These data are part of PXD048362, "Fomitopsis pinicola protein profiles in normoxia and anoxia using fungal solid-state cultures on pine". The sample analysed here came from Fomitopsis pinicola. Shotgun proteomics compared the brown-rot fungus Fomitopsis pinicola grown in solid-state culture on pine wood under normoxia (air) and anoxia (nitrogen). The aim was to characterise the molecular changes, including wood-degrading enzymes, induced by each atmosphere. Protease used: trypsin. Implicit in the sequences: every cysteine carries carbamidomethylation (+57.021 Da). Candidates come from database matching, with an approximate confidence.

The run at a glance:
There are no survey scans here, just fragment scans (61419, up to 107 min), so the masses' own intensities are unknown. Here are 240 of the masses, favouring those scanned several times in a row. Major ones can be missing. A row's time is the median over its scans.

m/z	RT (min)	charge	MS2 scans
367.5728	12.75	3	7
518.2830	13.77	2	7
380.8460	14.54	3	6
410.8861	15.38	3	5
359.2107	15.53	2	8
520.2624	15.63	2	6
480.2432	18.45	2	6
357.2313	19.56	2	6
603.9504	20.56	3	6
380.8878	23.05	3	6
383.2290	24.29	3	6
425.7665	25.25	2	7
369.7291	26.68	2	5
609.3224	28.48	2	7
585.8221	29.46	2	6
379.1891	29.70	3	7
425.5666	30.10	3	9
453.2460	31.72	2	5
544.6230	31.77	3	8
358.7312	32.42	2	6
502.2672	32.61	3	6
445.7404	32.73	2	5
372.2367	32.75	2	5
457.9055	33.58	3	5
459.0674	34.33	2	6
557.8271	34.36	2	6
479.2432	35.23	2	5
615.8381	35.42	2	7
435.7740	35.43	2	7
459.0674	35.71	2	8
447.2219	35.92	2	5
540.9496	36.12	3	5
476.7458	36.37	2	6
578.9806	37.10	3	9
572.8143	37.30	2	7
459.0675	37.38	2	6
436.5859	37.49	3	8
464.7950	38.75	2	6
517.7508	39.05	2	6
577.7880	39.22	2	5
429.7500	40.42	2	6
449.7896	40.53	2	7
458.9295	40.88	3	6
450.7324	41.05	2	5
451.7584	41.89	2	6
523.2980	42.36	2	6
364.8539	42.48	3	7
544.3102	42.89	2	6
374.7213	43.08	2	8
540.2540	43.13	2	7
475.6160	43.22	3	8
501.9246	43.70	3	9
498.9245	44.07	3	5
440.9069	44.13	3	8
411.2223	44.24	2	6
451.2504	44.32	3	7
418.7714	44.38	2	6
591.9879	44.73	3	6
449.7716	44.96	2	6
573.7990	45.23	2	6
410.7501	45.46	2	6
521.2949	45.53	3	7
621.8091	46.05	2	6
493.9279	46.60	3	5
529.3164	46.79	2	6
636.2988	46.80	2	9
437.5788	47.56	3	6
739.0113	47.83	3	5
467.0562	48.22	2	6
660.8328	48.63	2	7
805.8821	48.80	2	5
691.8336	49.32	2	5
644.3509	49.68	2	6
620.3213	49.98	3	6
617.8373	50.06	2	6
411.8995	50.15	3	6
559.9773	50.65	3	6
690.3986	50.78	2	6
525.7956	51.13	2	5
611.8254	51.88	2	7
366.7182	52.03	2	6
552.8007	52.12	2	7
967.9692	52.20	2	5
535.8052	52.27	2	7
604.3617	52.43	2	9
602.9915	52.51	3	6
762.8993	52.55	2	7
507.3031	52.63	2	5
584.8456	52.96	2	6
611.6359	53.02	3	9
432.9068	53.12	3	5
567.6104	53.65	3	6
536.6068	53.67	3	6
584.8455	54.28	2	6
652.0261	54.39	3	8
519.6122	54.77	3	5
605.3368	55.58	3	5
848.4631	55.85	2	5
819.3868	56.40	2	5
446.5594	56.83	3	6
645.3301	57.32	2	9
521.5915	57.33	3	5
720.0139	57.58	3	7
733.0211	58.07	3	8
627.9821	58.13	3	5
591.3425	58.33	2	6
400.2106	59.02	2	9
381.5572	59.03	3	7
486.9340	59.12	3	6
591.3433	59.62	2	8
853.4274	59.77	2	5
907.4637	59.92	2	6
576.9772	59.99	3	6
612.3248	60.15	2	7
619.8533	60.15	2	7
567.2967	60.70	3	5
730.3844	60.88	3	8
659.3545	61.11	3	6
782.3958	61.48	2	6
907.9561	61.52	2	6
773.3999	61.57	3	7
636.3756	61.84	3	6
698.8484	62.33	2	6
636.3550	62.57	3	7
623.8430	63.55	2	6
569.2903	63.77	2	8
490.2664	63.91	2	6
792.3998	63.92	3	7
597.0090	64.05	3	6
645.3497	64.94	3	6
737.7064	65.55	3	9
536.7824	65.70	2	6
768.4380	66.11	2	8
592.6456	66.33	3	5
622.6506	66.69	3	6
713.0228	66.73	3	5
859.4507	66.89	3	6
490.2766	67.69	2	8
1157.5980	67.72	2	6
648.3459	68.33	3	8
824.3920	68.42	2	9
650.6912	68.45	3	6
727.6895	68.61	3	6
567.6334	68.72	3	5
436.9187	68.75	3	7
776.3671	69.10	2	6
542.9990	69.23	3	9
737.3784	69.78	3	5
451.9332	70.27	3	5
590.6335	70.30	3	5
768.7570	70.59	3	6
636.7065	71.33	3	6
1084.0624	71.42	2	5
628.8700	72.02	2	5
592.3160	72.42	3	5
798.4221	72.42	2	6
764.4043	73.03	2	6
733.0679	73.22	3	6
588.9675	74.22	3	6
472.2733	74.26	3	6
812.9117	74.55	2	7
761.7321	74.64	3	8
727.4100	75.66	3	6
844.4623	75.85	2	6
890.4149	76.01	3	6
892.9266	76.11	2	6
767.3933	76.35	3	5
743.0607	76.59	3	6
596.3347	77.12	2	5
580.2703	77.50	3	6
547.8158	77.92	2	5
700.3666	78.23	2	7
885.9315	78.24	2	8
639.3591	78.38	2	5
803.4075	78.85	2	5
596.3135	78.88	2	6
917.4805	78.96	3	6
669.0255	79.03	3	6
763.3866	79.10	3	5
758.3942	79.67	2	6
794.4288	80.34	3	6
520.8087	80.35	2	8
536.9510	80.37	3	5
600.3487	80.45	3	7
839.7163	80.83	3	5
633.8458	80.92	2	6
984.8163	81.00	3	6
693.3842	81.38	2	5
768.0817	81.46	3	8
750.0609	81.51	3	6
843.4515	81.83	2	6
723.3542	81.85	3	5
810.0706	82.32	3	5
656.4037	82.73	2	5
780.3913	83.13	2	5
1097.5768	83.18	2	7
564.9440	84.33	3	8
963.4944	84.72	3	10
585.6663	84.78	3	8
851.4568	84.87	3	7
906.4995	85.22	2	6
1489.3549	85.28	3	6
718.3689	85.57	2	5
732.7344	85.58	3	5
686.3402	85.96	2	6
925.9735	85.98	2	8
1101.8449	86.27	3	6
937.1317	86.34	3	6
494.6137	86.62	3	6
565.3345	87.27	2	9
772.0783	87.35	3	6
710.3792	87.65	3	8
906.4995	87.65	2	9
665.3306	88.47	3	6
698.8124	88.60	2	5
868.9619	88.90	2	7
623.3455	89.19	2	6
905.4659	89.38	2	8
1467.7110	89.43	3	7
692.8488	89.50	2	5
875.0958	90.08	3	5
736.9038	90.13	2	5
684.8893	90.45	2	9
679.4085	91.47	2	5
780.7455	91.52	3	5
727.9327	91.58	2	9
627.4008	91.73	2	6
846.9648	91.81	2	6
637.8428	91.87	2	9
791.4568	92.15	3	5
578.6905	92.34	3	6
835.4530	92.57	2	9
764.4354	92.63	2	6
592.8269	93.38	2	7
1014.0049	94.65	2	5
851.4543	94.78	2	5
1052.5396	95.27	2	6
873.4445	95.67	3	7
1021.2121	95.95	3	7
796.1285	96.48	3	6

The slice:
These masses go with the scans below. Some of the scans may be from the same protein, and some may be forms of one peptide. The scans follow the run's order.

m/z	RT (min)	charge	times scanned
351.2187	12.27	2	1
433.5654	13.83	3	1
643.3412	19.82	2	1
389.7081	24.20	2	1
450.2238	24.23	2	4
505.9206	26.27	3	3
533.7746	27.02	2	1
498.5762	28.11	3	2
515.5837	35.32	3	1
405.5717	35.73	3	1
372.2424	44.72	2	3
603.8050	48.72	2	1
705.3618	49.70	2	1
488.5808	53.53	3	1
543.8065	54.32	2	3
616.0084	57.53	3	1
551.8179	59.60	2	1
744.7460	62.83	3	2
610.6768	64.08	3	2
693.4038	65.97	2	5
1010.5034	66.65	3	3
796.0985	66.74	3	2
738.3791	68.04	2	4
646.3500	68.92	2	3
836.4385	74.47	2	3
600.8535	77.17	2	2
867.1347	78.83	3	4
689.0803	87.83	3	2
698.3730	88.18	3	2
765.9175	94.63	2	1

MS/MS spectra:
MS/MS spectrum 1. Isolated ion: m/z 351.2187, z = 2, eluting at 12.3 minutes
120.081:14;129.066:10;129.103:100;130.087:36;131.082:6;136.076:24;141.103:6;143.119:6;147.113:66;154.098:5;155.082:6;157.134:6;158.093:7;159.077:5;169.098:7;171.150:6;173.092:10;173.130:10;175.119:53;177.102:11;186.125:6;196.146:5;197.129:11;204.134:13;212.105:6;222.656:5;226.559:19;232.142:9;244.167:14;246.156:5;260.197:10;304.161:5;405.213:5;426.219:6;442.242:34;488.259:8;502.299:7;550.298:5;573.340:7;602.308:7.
Proposed sequence: no peptide assigned

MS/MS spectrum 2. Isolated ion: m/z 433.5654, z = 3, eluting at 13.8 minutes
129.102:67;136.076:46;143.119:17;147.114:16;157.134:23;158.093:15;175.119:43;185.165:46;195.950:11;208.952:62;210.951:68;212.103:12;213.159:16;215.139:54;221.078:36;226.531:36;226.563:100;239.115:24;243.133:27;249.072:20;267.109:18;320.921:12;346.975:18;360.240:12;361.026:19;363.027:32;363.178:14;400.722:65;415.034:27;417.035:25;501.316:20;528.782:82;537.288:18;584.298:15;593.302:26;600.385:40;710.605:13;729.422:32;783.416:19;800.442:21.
Proposed sequence: LEAGQPGSEVRR (prob. 85%)
Protein: Mo25 protein (FOMPIDRAFT_1025982, S8EZG6, Fomitopsis schrenkii)
Labelled peaks: [(175.119, "y1+"), (800.442, "y7+"), (400.722, "y7++"), (528.782, "y10++"), (593.302, "y11++"), (243.133, "b2+"), (158.093, "y1-NH3+"), (783.416, "y7-NH3+"), (584.298, "y11-H2O++"), (215.139, "a2+")]

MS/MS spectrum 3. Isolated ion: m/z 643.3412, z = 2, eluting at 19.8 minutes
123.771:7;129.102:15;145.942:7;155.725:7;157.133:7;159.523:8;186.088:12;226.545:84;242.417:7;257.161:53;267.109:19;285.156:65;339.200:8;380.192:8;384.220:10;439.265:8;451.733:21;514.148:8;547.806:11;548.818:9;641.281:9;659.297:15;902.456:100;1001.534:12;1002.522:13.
Proposed sequence: AGGVVPSSTGSAAPK (prob. 60%)
Protein: Adenylyl cyclase-associated protein (FOMPIDRAFT_1110430, S8ETS5, Fomitopsis schrenkii), if the peptide is right
Labelled peaks: [(902.456, "y10+"), (451.733, "y10++"), (1001.534, "y11+"), (186.088, "b3+"), (285.156, "b4+"), (384.220, "b5+"), (129.102, "y1-H2O+"), (257.161, "a4+")]

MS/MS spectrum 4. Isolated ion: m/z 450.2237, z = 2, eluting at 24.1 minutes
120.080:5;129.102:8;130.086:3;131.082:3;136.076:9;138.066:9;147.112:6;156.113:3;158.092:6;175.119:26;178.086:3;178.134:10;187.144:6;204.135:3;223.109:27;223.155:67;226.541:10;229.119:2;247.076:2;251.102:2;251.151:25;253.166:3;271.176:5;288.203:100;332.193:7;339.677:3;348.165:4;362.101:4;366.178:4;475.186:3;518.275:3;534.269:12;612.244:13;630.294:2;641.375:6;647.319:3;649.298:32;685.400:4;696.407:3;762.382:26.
Proposed sequence: HIDMDIR (prob. 99%)
Protein: Large ribosomal subunit protein uL6 alpha-beta domain-containing protein (FOMPIDRAFT_1022295, S8EFF2, Fomitopsis schrenkii)
Labelled peaks: [(175.119, "y1+"), (288.203, "y2+"), (534.269, "y4+"), (649.298, "y5+"), (762.382, "y6+"), (251.151, "b2+"), (366.178, "b3+"), (612.244, "b5+"), (158.092, "y1-NH3+"), (271.176, "y2-NH3+"), (348.165, "b3-H2O+"), (223.155, "a2+"), (229.119, "int ID"), (247.076, "int DM"), (362.101, "int DMD"), (475.186, "int IDMD")]

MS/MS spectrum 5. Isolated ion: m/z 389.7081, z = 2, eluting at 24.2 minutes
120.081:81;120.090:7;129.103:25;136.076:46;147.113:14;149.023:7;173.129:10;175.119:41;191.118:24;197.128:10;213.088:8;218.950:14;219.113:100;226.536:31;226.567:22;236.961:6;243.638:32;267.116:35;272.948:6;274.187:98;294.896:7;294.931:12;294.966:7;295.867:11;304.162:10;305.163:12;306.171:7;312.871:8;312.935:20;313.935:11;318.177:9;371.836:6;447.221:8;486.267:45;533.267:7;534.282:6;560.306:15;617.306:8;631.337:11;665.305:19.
Proposed sequence: FALEGNK (prob. 90%)
Protein: Adenylyl cyclase-associated protein (FOMPIDRAFT_1110430, S8ETS5, Fomitopsis schrenkii)
Labelled peaks: [(147.113, "y1+"), (318.177, "y3+"), (447.221, "y4+"), (560.306, "y5+"), (631.337, "y6+"), (219.113, "b2+"), (129.103, "y1-H2O+"), (191.118, "a2+"), (120.081, "F immonium")]

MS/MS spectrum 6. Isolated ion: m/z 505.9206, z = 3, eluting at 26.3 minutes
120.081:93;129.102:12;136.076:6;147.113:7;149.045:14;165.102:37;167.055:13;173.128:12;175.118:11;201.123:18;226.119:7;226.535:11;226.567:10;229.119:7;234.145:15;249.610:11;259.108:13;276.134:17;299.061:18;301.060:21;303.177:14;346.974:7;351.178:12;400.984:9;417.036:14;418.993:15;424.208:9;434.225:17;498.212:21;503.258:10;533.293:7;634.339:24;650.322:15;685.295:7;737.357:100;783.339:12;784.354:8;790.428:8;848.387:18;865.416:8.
Proposed sequence: HVNM(ox)LDGVTVAESK (prob. 99%)
Protein: Large ribosomal subunit protein uL6 alpha-beta domain-containing protein (FOMPIDRAFT_1022295, S8EFF2, Fomitopsis schrenkii)
Labelled peaks: [(147.113, "y1+"), (234.145, "y2+"), (434.225, "y4+"), (533.293, "y5+"), (634.339, "y6+"), (790.428, "y8+"), (351.178, "b3+"), (498.212, "b4+"), (249.610, "b4++"), (783.339, "b7+"), (129.102, "y1-H2O+")]
Further peaks fit a co-eluting peptide: FQSFAEQR, charge 2, m/z 506.75; its peaks: y1+ 175.118, b2+ 276.134, y2+ 303.177, y4+ 503.258, y5+ 650.322, y6+ 737.357, y7+ 865.416

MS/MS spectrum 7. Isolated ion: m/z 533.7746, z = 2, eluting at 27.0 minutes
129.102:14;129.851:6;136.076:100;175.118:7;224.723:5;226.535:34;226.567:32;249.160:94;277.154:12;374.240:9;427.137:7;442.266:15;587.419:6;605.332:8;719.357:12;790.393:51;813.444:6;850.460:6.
Proposed sequence: YIADETNLK (prob. 90%)
Protein: Mo25 protein (FOMPIDRAFT_1025982, S8EZG6, Fomitopsis schrenkii)
Labelled peaks: [(374.240, "y3+"), (719.357, "y6+"), (790.393, "y7+"), (277.154, "b2+"), (129.102, "y1-H2O+"), (249.160, "a2+"), (136.076, "Y immonium")]

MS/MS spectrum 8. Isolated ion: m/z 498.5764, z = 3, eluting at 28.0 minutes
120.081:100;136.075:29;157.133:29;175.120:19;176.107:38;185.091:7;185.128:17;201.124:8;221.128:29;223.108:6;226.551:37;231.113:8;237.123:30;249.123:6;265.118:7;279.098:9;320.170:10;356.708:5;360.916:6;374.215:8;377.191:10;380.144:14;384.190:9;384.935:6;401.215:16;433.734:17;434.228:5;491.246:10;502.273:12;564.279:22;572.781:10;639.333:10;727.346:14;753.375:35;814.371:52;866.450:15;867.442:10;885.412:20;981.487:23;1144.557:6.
Proposed sequence: FTTYDLGGHQQAR (prob. 99%)
Protein: Small COPII coat GTPase SAR1 (FOMPIDRAFT_159569, S8DIF5, Fomitopsis schrenkii)
Labelled peaks: [(175.120, "y1+"), (374.215, "y3+"), (502.273, "y4+"), (639.333, "y5+"), (320.170, "y5++"), (753.375, "y7+"), (377.191, "y7++"), (433.734, "y8++"), (981.487, "y9+"), (491.246, "y9++"), (1144.557, "y10+"), (572.781, "y10++"), (249.123, "b2+"), (231.113, "b2-H2O+"), (221.128, "a2+"), (237.123, "int TY-CO"), (265.118, "int TY"), (279.098, "int YD"), (380.144, "int TYD"), (120.081, "F immonium"), (136.075, "Y immonium")]

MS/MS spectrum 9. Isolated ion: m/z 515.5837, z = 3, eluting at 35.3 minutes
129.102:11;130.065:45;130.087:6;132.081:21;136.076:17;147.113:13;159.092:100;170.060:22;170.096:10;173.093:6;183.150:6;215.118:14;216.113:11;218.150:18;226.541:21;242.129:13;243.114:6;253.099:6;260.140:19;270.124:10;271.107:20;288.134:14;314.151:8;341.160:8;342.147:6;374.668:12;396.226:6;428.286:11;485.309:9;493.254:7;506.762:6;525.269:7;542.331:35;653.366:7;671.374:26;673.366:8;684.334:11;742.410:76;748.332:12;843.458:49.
Proposed sequence: none found
A peptide near this m/z would explain some peaks: WTAEGGPLAK, charge 2, m/z 515.27; its peaks: y1+ 147.113, y2+ 218.150, b2+ 288.134, y4+ 428.286, y5+ 485.309, y6+ 542.331, y7+ 671.374, y8+ 742.410, y9+ 843.458

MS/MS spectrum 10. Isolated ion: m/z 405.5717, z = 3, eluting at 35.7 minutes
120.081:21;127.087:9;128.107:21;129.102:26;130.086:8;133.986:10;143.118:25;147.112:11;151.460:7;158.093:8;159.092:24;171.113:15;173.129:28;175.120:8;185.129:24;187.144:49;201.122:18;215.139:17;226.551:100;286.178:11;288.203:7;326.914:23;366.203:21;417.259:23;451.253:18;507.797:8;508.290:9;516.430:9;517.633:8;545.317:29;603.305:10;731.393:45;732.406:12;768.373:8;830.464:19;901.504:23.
Proposed sequence: VTLAVWQGGRK (prob. 99%)
Protein: Large ribosomal subunit protein uL6 alpha-beta domain-containing protein (FOMPIDRAFT_1022295, S8EFF2, Fomitopsis schrenkii)
Labelled peaks: [(147.112, "y1+"), (417.259, "y4+"), (545.317, "y5+"), (731.393, "y6+"), (366.203, "y6++"), (830.464, "y7+"), (901.504, "y8+"), (451.253, "y8++"), (507.797, "y9++"), (201.122, "b2+"), (129.102, "y1-H2O+"), (130.086, "y1-NH3+"), (173.129, "a2+"), (286.178, "int TLA"), (159.092, "W immonium")]

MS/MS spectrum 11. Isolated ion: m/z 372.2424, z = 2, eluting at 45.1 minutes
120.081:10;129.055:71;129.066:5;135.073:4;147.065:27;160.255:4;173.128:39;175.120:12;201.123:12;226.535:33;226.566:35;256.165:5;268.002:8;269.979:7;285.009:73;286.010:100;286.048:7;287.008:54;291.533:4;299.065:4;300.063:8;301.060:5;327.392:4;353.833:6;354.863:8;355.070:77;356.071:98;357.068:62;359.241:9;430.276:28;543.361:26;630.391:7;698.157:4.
Proposed sequence: LSIAALR (prob. 70%) or ISLAALR (prob. 10%)
Mass alone cannot separate the I and L versions.
Protein: Large ribosomal subunit protein uL15/eL18 domain-containing protein (FOMPIDRAFT_1022488, S8FY46, Fomitopsis schrenkii), if the peptide is right
Labelled peaks under the best match: [(175.120, "y1+"), (359.241, "y3+"), (430.276, "y4+"), (543.361, "y5+"), (630.391, "y6+"), (201.123, "b2+"), (173.128, "a2+")]

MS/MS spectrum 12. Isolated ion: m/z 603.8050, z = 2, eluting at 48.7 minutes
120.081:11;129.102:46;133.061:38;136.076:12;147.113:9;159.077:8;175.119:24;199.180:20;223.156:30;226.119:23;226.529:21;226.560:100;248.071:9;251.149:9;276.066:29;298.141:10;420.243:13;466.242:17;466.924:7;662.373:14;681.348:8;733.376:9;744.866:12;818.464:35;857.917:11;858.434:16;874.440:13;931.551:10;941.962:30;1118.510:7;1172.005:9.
Proposed sequence: DCLGVEITTAK (prob. 99%)
Protein: Adenylyl cyclase-associated protein (FOMPIDRAFT_1110430, S8ETS5, Fomitopsis schrenkii)
Labelled peaks: [(147.113, "y1+"), (420.243, "y4+"), (662.373, "y6+"), (818.464, "y8+"), (931.551, "y9+"), (276.066, "b2+"), (129.102, "y1-H2O+"), (248.071, "a2+")]

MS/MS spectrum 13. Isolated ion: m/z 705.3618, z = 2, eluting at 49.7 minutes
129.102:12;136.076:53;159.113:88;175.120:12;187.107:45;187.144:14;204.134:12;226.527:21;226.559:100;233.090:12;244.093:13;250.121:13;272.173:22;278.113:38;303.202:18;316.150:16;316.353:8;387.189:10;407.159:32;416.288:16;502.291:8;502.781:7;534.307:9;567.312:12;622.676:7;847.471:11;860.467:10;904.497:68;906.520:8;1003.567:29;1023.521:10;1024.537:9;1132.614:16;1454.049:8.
Proposed sequence: SVEAYDETVIVGK (prob. 99%)
Protein: Adenylyl cyclase-associated protein (FOMPIDRAFT_1110430, S8ETS5, Fomitopsis schrenkii)
Labelled peaks: [(204.134, "y2+"), (303.202, "y3+"), (416.288, "y4+"), (860.467, "y8+"), (1023.521, "y9+"), (187.107, "b2+"), (316.150, "b3+"), (387.189, "b4+"), (129.102, "y1-H2O+"), (159.113, "a2+"), (136.076, "Y immonium")]

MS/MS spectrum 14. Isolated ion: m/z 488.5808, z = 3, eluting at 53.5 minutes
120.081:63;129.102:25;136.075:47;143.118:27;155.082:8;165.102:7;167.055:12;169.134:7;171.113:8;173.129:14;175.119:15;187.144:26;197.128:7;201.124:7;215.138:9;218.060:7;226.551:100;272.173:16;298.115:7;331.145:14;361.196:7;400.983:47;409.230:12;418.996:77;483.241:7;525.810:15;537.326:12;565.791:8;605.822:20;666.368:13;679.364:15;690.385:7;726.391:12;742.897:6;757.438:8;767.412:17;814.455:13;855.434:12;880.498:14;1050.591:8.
Proposed sequence: LGYFQELEHATR (prob. 85%)
Protein: Conserved oligomeric Golgi complex subunit 3 (DAEQUDRAFT_815479, A0A165KXZ6, Daedalea quercina)
Labelled peaks: [(175.119, "y1+"), (726.391, "y6+"), (855.434, "y7+"), (171.113, "b2+"), (165.102, "y3-H2O++"), (483.241, "y8-H2O++"), (143.118, "a2+"), (120.081, "F immonium"), (136.075, "Y immonium")]

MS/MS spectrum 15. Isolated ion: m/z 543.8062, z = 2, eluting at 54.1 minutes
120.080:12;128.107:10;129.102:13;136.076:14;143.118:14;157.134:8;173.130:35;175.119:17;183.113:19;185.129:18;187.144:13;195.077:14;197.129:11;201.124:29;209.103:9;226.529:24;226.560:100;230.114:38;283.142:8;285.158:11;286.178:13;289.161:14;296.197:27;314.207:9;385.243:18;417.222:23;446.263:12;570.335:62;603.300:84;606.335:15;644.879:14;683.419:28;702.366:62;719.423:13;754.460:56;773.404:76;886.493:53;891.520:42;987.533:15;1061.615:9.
Relative to scan 10, the neutral mass is about 128.10 Da lighter. The peaks in common include scan 10's b2+. Moved by the same mass: that scan's y4+ to 289.161 (y3+ here), y5+ to 417.222 (y4+ here), y6+ to 603.300 (y5+ here), y7+ to 702.366 (y6+ here), y8+ to 773.404 (y7+ here).
Proposed sequence: VTLAVWQGGR (prob. 99%)
Protein: Large ribosomal subunit protein uL6 alpha-beta domain-containing protein (FOMPIDRAFT_1022295, S8EFF2, Fomitopsis schrenkii)
Labelled peaks: [(175.119, "y1+"), (289.161, "y3+"), (417.222, "y4+"), (603.300, "y5+"), (702.366, "y6+"), (773.404, "y7+"), (886.493, "y8+"), (987.533, "y9+"), (201.124, "b2+"), (314.207, "b3+"), (385.243, "b4+"), (183.113, "b2-H2O+"), (296.197, "b3-H2O+"), (173.130, "a2+"), (157.134, "int LA-CO"), (185.129, "int LA"), (286.178, "int TLA")]
Further peaks fit a co-eluting peptide: TQIINGLHALPGQIR, charge 3, m/z 544.32; its peaks: b2+ 230.114, y5+ 570.335, y6+ 683.419, y7+ 754.460, y8+ 891.520, b10+ 1061.615

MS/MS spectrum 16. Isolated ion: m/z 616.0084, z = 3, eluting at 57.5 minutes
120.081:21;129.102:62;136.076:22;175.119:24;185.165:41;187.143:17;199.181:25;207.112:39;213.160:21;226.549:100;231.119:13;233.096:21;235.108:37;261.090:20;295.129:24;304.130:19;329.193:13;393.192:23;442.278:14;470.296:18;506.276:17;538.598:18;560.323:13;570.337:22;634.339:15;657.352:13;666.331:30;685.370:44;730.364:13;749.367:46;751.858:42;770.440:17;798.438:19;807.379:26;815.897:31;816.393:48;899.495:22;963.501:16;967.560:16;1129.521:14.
Proposed sequence: ILKAGGETLTLDQLAM(ox)R (prob. 90%)
Protein: Large ribosomal subunit protein uL15/eL18 domain-containing protein (FOMPIDRAFT_1022488, S8FY46, Fomitopsis schrenkii)
Labelled peaks: [(175.119, "y1+"), (393.192, "y3+"), (506.276, "y4+"), (634.339, "y5+"), (749.367, "y6+"), (963.501, "y8+"), (770.440, "b8+"), (329.193, "y3-CH4SO+"), (442.278, "y4-CH4SO+"), (570.337, "y5-CH4SO+"), (899.495, "y8-CH4SO+"), (967.560, "b10-NH3+"), (199.181, "a2+")]

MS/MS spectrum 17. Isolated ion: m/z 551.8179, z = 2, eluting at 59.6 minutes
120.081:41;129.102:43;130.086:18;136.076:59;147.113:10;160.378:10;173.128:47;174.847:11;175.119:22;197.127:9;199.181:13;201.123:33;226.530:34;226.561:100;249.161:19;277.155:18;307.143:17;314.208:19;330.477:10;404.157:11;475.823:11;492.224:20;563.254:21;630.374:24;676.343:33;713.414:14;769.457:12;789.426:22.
Proposed sequence: SLLLLAANCK (prob. 99%)
Protein: Adenylyl cyclase-associated protein (FOMPIDRAFT_1110430, S8ETS5, Fomitopsis schrenkii)
Labelled peaks: [(147.113, "y1+"), (307.143, "y2+"), (492.224, "y4+"), (563.254, "y5+"), (676.343, "y6+"), (789.426, "y7+"), (201.123, "b2+"), (314.208, "b3+"), (129.102, "y1-H2O+"), (130.086, "y1-NH3+"), (404.157, "y3-NH3+"), (173.128, "a2+")]

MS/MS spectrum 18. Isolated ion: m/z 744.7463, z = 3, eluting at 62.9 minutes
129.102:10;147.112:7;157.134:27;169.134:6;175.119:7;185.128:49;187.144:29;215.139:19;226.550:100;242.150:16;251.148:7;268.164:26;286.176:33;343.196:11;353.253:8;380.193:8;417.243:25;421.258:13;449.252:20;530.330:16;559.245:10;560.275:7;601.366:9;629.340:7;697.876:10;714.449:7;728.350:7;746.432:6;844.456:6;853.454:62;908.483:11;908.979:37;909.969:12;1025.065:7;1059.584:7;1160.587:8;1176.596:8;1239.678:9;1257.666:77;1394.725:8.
Proposed sequence: LATLQPTLHPTSEELAIGNVK (prob. 99%)
Protein: Small COPII coat GTPase SAR1 (FOMPIDRAFT_159569, S8DIF5, Fomitopsis schrenkii)
Labelled peaks: [(147.112, "y1+"), (417.243, "y4+"), (530.330, "y5+"), (601.366, "y6+"), (714.449, "y7+"), (1257.666, "y12+"), (629.340, "y12++"), (1394.725, "y13+"), (697.876, "y13++"), (853.454, "y16++"), (185.128, "b2+"), (286.176, "b3+"), (908.483, "b17++"), (129.102, "y1-H2O+"), (343.196, "y3-NH3+"), (844.456, "y16-H2O++"), (908.979, "y17-NH3++"), (268.164, "b3-H2O+"), (157.134, "a2+"), (187.144, "int TL-CO"), (215.139, "int TL"), (242.150, "int LQ"), (251.148, "int LH"), (449.252, "int PTLH")]

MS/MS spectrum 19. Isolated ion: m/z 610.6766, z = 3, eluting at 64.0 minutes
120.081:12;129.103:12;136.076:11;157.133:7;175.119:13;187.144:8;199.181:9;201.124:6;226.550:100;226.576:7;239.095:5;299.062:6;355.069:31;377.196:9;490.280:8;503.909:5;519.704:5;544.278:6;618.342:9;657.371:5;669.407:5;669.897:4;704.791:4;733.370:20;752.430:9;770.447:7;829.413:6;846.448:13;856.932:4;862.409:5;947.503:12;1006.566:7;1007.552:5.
Relative to scan 16, this peptide measures about 16.00 Da lighter. Shared peaks include scan 16's b8+ and y1+. Shifted by that mass: scan 16's y3+ to 377.196, y4+ to 490.280, y5+ to 618.342, y6+ to 733.370, y8+ to 947.503.
Proposed sequence: ILKAGGETLTLDQLAMR (prob. 99%)
Protein: Large ribosomal subunit protein uL15/eL18 domain-containing protein (FOMPIDRAFT_1022488, S8FY46, Fomitopsis schrenkii)
Labelled peaks: [(175.119, "y1+"), (377.196, "y3+"), (490.280, "y4+"), (618.342, "y5+"), (733.370, "y6+"), (846.448, "y7+"), (947.503, "y8+"), (770.447, "b8+"), (829.413, "y7-NH3+"), (752.430, "b8-H2O+"), (199.181, "a2+")]

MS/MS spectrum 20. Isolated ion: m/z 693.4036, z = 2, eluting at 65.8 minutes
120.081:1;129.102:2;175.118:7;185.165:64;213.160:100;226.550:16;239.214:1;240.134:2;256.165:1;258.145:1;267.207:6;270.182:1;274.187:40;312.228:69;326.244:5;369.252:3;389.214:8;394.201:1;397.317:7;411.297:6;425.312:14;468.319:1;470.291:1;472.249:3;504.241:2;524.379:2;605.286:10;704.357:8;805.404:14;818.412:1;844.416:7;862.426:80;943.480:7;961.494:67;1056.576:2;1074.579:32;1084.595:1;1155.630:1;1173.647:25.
Proposed sequence: VIVIVGTVTDDVR (prob. 99%)
Protein: Large ribosomal subunit protein uL15/eL18 domain-containing protein (FOMPIDRAFT_1022488, S8FY46, Fomitopsis schrenkii)
Labelled peaks: [(175.118, "y1+"), (274.187, "y2+"), (389.214, "y3+"), (504.241, "y4+"), (605.286, "y5+"), (704.357, "y6+"), (805.404, "y7+"), (862.426, "y8+"), (961.494, "y9+"), (1074.579, "y10+"), (1173.647, "y11+"), (213.160, "b2+"), (312.228, "b3+"), (425.312, "b4+"), (524.379, "b5+"), (394.201, "y7-H2O++"), (844.416, "y8-H2O+"), (943.480, "y9-H2O+"), (472.249, "y9-H2O++"), (1056.576, "y10-H2O+"), (1155.630, "y11-H2O+"), (185.165, "a2+"), (397.317, "a4+"), (240.134, "int VGT-H2O"), (258.145, "int VGT"), (270.182, "int IVG"), (326.244, "int IVI"), (369.252, "int VIVG")]

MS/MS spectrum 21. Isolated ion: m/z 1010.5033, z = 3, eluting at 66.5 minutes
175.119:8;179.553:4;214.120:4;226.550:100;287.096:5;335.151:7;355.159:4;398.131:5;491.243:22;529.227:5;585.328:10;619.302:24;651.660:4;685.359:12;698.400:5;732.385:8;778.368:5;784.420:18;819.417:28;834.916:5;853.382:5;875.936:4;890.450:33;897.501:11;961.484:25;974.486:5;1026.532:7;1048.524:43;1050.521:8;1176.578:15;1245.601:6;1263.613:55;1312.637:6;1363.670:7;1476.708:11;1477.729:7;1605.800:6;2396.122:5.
Proposed sequence: AQKDELVLEGNDIQNVSQSAASIQGVCR (prob. 99%)
Protein: Large ribosomal subunit protein uL6 alpha-beta domain-containing protein (FOMPIDRAFT_1022295, S8EFF2, Fomitopsis schrenkii)
Labelled peaks: [(175.119, "y1+"), (335.151, "y2+"), (491.243, "y4+"), (619.302, "y5+"), (732.385, "y6+"), (819.417, "y7+"), (890.450, "y8+"), (961.484, "y9+"), (1048.524, "y10+"), (1176.578, "y11+"), (1263.613, "y12+"), (1476.708, "y14+"), (685.359, "b6+"), (784.420, "b7+"), (897.501, "b8+"), (1026.532, "b9+"), (1312.637, "b12+"), (1245.601, "y12-H2O+"), (214.120, "int NV"), (287.096, "int GND")]

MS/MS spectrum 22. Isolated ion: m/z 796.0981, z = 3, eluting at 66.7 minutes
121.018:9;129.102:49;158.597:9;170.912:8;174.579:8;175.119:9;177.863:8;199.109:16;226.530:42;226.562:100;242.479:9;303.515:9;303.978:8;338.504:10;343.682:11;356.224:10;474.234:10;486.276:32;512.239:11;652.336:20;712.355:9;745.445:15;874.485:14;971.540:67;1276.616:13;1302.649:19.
Proposed sequence: MKDVLKTEELDIPEGVEVTIK (prob. 45%) or MKDVIKTEELDIPEGVEVTIK (prob. 45%)
Mass alone cannot separate the I and L versions.
Protein: Large ribosomal subunit protein uL6 alpha-beta domain-containing protein (FOMPIDRAFT_1022295, S8EFF2, Fomitopsis schrenkii)
Labelled peaks under the best match: [(745.445, "y7+"), (874.485, "y8+"), (971.540, "y9+"), (486.276, "y9++"), (474.234, "b4+"), (1302.649, "b11+"), (129.102, "y1-H2O+")]

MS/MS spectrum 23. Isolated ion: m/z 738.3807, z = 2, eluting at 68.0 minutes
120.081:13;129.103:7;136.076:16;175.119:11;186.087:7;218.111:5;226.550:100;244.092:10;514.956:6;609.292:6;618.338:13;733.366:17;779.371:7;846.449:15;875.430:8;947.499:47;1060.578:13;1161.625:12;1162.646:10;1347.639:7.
Relative to scan 19, this peptide measures about 354.26 Da lighter. Shared peaks include scan 19's y1+, y5+, y6+, y7+ and y8+.
Proposed sequence: AGGETLTLDQLAMR (prob. 99%)
Protein: Large ribosomal subunit protein uL15/eL18 domain-containing protein (FOMPIDRAFT_1022488, S8FY46, Fomitopsis schrenkii)
Labelled peaks: [(175.119, "y1+"), (618.338, "y5+"), (733.366, "y6+"), (846.449, "y7+"), (947.499, "y8+"), (1060.578, "y9+"), (1161.625, "y10+"), (186.087, "b3+"), (244.092, "int DQ")]

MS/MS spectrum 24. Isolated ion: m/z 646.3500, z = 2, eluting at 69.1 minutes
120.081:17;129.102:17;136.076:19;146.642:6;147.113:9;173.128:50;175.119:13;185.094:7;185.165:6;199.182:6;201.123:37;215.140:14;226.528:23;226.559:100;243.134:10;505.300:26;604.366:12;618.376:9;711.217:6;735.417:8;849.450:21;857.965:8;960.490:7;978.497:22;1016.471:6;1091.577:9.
Proposed sequence: SLIENMVTGVTK (prob. 99%)
Protein: Large ribosomal subunit protein uL6 alpha-beta domain-containing protein (FOMPIDRAFT_1022295, S8EFF2, Fomitopsis schrenkii)
Labelled peaks: [(147.113, "y1+"), (505.300, "y5+"), (604.366, "y6+"), (849.450, "y8+"), (978.497, "y9+"), (1091.577, "y10+"), (201.123, "b2+"), (129.102, "y1-H2O+"), (960.490, "y9-H2O+"), (173.128, "a2+"), (215.140, "int IE-CO"), (243.134, "int IE")]

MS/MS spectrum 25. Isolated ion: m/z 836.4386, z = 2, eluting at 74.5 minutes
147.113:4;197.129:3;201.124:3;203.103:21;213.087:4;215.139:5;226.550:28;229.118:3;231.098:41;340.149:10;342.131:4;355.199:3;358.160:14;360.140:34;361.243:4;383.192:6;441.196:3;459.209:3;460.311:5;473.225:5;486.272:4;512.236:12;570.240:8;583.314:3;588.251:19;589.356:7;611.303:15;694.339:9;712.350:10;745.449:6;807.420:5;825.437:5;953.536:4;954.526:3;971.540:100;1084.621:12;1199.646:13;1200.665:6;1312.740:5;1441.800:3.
Proposed sequence: TEELDIPEGVEVTIK (prob. 99%)
Protein: Large ribosomal subunit protein uL6 alpha-beta domain-containing protein (FOMPIDRAFT_1022295, S8EFF2, Fomitopsis schrenkii)
Labelled peaks: [(147.113, "y1+"), (361.243, "y3+"), (460.311, "y4+"), (589.356, "y5+"), (745.449, "y7+"), (971.540, "y9+"), (486.272, "y9++"), (1084.621, "y10+"), (1199.646, "y11+"), (1312.740, "y12+"), (1441.800, "y13+"), (231.098, "b2+"), (360.140, "b3+"), (473.225, "b4+"), (588.251, "b5+"), (953.536, "y9-H2O+"), (954.526, "y9-NH3+"), (213.087, "b2-H2O+"), (342.131, "b3-H2O+"), (570.240, "b5-H2O+"), (203.103, "a2+"), (197.129, "int TI-H2O"), (201.124, "int VT"), (215.139, "int TI"), (229.118, "int LD"), (340.149, "int ELD-H2O"), (358.160, "int ELD"), (383.192, "int PEGV"), (512.236, "int PEGVE"), (611.303, "int PEGVEV")]

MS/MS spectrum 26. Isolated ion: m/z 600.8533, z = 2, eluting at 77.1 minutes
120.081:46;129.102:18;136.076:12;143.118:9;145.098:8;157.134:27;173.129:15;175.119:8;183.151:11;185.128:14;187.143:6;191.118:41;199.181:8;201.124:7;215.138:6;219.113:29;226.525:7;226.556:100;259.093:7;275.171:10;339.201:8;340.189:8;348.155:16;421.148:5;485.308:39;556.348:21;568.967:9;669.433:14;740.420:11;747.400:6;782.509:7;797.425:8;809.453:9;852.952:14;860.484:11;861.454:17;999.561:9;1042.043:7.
Proposed sequence: AFEALLAPLQK (prob. 99%)
Protein: Adenylyl cyclase-associated protein (FOMPIDRAFT_1110430, S8ETS5, Fomitopsis schrenkii)
Labelled peaks: [(275.171, "y2+"), (485.308, "y4+"), (556.348, "y5+"), (669.433, "y6+"), (782.509, "y7+"), (219.113, "b2+"), (348.155, "b3+"), (129.102, "y1-H2O+"), (191.118, "a2+"), (339.201, "int PLQ"), (120.081, "F immonium")]

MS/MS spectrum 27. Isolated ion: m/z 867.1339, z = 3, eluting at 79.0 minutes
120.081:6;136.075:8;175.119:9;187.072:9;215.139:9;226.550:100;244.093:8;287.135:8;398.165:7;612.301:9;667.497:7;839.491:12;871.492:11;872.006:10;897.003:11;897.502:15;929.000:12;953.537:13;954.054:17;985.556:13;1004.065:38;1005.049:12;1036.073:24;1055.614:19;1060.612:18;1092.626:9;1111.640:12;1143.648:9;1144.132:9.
Proposed sequence: AGGETLTLDQLAM(ox)RAPTGANTILLR (prob. 90%)
Protein: Large ribosomal subunit protein uL15/eL18 domain-containing protein (FOMPIDRAFT_1022488, S8FY46, Fomitopsis schrenkii)
Labelled peaks: [(175.119, "y1+"), (1055.614, "y10+"), (871.492, "y16++"), (929.000, "y17++"), (985.556, "y18++"), (1036.073, "y19++"), (1092.626, "y20++"), (839.491, "y16-CH4SO++"), (897.003, "y17-CH4SO++"), (1004.065, "y19-CH4SO++"), (1060.612, "y20-CH4SO++"), (398.165, "b5-H2O+"), (612.301, "b7-H2O+"), (244.093, "int GGE"), (287.135, "int ANT"), (897.502, "y17-CH4SO++ isotope")]

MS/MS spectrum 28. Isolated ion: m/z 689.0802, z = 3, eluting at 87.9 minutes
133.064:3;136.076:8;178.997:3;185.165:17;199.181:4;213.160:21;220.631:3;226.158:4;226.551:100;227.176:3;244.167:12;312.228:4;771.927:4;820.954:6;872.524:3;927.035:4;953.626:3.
Compared with scan 20, this peptide measures about 679.43 Da heavier. Shared peaks include that scan's b2+ and b3+. Moved by the same mass: scan 20's y2+ to 953.626 (y8+ here).
Proposed sequence: VIVIVGTVTDDVRLLEVPK (prob. 90%)
Protein: Large ribosomal subunit protein uL15/eL18 domain-containing protein (FOMPIDRAFT_1022488, S8FY46, Fomitopsis schrenkii)
Labelled peaks: [(244.167, "y2+"), (953.626, "y8+"), (820.954, "y15++"), (927.035, "y17++"), (213.160, "b2+"), (312.228, "b3+"), (185.165, "a2+")]

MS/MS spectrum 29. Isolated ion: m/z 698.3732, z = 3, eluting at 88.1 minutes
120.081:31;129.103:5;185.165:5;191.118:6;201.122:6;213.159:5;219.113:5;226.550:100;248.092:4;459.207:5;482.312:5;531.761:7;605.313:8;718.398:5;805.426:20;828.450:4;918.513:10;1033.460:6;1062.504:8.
Proposed sequence: FAESKAELDALLSIEELSK (prob. 90%)
Protein: Small COPII coat GTPase SAR1 (FOMPIDRAFT_159569, S8DIF5, Fomitopsis schrenkii)
Labelled peaks: [(605.313, "y5+"), (718.398, "y6+"), (805.426, "y7+"), (918.513, "y8+"), (219.113, "b2+"), (1062.504, "b10+"), (531.761, "b10++"), (129.103, "y1-H2O+"), (191.118, "a2+"), (201.122, "int LS"), (459.207, "int SIEE"), (120.081, "F immonium")]

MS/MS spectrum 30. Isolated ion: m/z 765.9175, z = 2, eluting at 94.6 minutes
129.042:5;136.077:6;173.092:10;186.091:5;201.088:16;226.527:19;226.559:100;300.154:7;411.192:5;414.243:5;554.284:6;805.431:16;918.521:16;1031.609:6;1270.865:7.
Proposed sequence: AELDALLSIEELSK (prob. 90%)
Protein: Small COPII coat GTPase SAR1 (FOMPIDRAFT_159569, S8DIF5, Fomitopsis schrenkii)
Labelled peaks: [(805.431, "y7+"), (918.521, "y8+"), (1031.609, "y9+"), (201.088, "b2+"), (411.192, "b4-H2O+"), (173.092, "a2+"), (300.154, "int LDA")]

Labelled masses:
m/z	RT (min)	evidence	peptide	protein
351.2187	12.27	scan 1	unknown	-
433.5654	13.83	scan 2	LEAGQPGSEVRR	Mo25 protein (S8EZG6)
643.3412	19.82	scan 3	AGGVVPSSTGSAAPK (uncertain)	Adenylyl cyclase-associated protein (S8ETS5), if the peptide is right
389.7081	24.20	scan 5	FALEGNK	Adenylyl cyclase-associated protein (S8ETS5)
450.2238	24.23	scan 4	HIDMDIR	Large ribosomal subunit protein uL6 alpha-beta domain-containing protein (S8EFF2)
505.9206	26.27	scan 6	HVNM(ox)LDGVTVAESK	Large ribosomal subunit protein uL6 alpha-beta domain-containing protein (S8EFF2)
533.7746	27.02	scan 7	YIADETNLK	Mo25 protein (S8EZG6)
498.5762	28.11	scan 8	FTTYDLGGHQQAR	Small COPII coat GTPase SAR1 (S8DIF5)
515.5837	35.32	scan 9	unknown	-
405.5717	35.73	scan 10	VTLAVWQGGRK	Large ribosomal subunit protein uL6 alpha-beta domain-containing protein (S8EFF2)
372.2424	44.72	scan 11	LSIAALR (uncertain)	Large ribosomal subunit protein uL15/eL18 domain-containing protein (S8FY46), if the peptide is right
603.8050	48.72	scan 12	DCLGVEITTAK	Adenylyl cyclase-associated protein (S8ETS5)
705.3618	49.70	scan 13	SVEAYDETVIVGK	Adenylyl cyclase-associated protein (S8ETS5)
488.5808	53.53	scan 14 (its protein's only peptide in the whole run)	LGYFQELEHATR	Conserved oligomeric Golgi complex subunit 3 (A0A165KXZ6) (rests on one peptide)
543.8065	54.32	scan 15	VTLAVWQGGR	Large ribosomal subunit protein uL6 alpha-beta domain-containing protein (S8EFF2)
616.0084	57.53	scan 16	ILKAGGETLTLDQLAM(ox)R	Large ribosomal subunit protein uL15/eL18 domain-containing protein (S8FY46)
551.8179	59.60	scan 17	SLLLLAANCK	Adenylyl cyclase-associated protein (S8ETS5)
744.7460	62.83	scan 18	LATLQPTLHPTSEELAIGNVK	Small COPII coat GTPase SAR1 (S8DIF5)
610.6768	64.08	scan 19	ILKAGGETLTLDQLAMR	Large ribosomal subunit protein uL15/eL18 domain-containing protein (S8FY46)
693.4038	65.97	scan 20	VIVIVGTVTDDVR	Large ribosomal subunit protein uL15/eL18 domain-containing protein (S8FY46)
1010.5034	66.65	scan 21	AQKDELVLEGNDIQNVSQSAASIQGVCR	Large ribosomal subunit protein uL6 alpha-beta domain-containing protein (S8EFF2)
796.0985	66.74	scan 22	MKDVLKTEELDIPEGVEVTIK (I or L uncertain)	Large ribosomal subunit protein uL6 alpha-beta domain-containing protein (S8EFF2)
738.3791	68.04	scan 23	AGGETLTLDQLAMR	Large ribosomal subunit protein uL15/eL18 domain-containing protein (S8FY46)
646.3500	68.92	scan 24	SLIENMVTGVTK	Large ribosomal subunit protein uL6 alpha-beta domain-containing protein (S8EFF2)
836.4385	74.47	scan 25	TEELDIPEGVEVTIK	Large ribosomal subunit protein uL6 alpha-beta domain-containing protein (S8EFF2)
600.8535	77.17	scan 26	AFEALLAPLQK	Adenylyl cyclase-associated protein (S8ETS5)
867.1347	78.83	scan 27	AGGETLTLDQLAM(ox)RAPTGANTILLR	Large ribosomal subunit protein uL15/eL18 domain-containing protein (S8FY46)
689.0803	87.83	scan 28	VIVIVGTVTDDVRLLEVPK	Large ribosomal subunit protein uL15/eL18 domain-containing protein (S8FY46)
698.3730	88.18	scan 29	FAESKAELDALLSIEELSK	Small COPII coat GTPase SAR1 (S8DIF5)
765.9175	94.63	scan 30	AELDALLSIEELSK	Small COPII coat GTPase SAR1 (S8DIF5)

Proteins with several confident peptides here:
- Scans 2 and 7: 2 peptides of Mo25 protein (FOMPIDRAFT_1025982, S8EZG6, Fomitopsis schrenkii). These scans cover residues 25-36 and 246-254 of its 329 residues.
- Scans 4, 6, 10, 15, 21, 22, 24 and 25: 8 peptides of Large ribosomal subunit protein uL6 alpha-beta domain-containing protein (FOMPIDRAFT_1022295, S8EFF2, Fomitopsis schrenkii). These scans cover residues 1-21, 40-46, 55-65, 75-86 and 125-166 of its 190 residues.
- Scans 5, 12, 13, 17 and 26: 5 peptides of Adenylyl cyclase-associated protein (FOMPIDRAFT_1110430, S8ETS5, Fomitopsis schrenkii). These scans cover residues 76-88, 120-129, 135-145, 360-366 and 461-471 of its 516 residues. Scan 3 may belong here too.
- Scans 8, 18, 29 and 30: 4 peptides of Small COPII coat GTPase SAR1 (FOMPIDRAFT_159569, S8DIF5, Fomitopsis schrenkii). These scans cover residues 45-78 and 103-121 of its 189 residues.
- Scans 16, 19, 20, 23, 27 and 28: 5 peptides of Large ribosomal subunit protein uL15/eL18 domain-containing protein (FOMPIDRAFT_1022488, S8FY46, Fomitopsis schrenkii). These scans cover residues 80-98 and 114-141 of its 186 residues. Scan 11 may belong here too.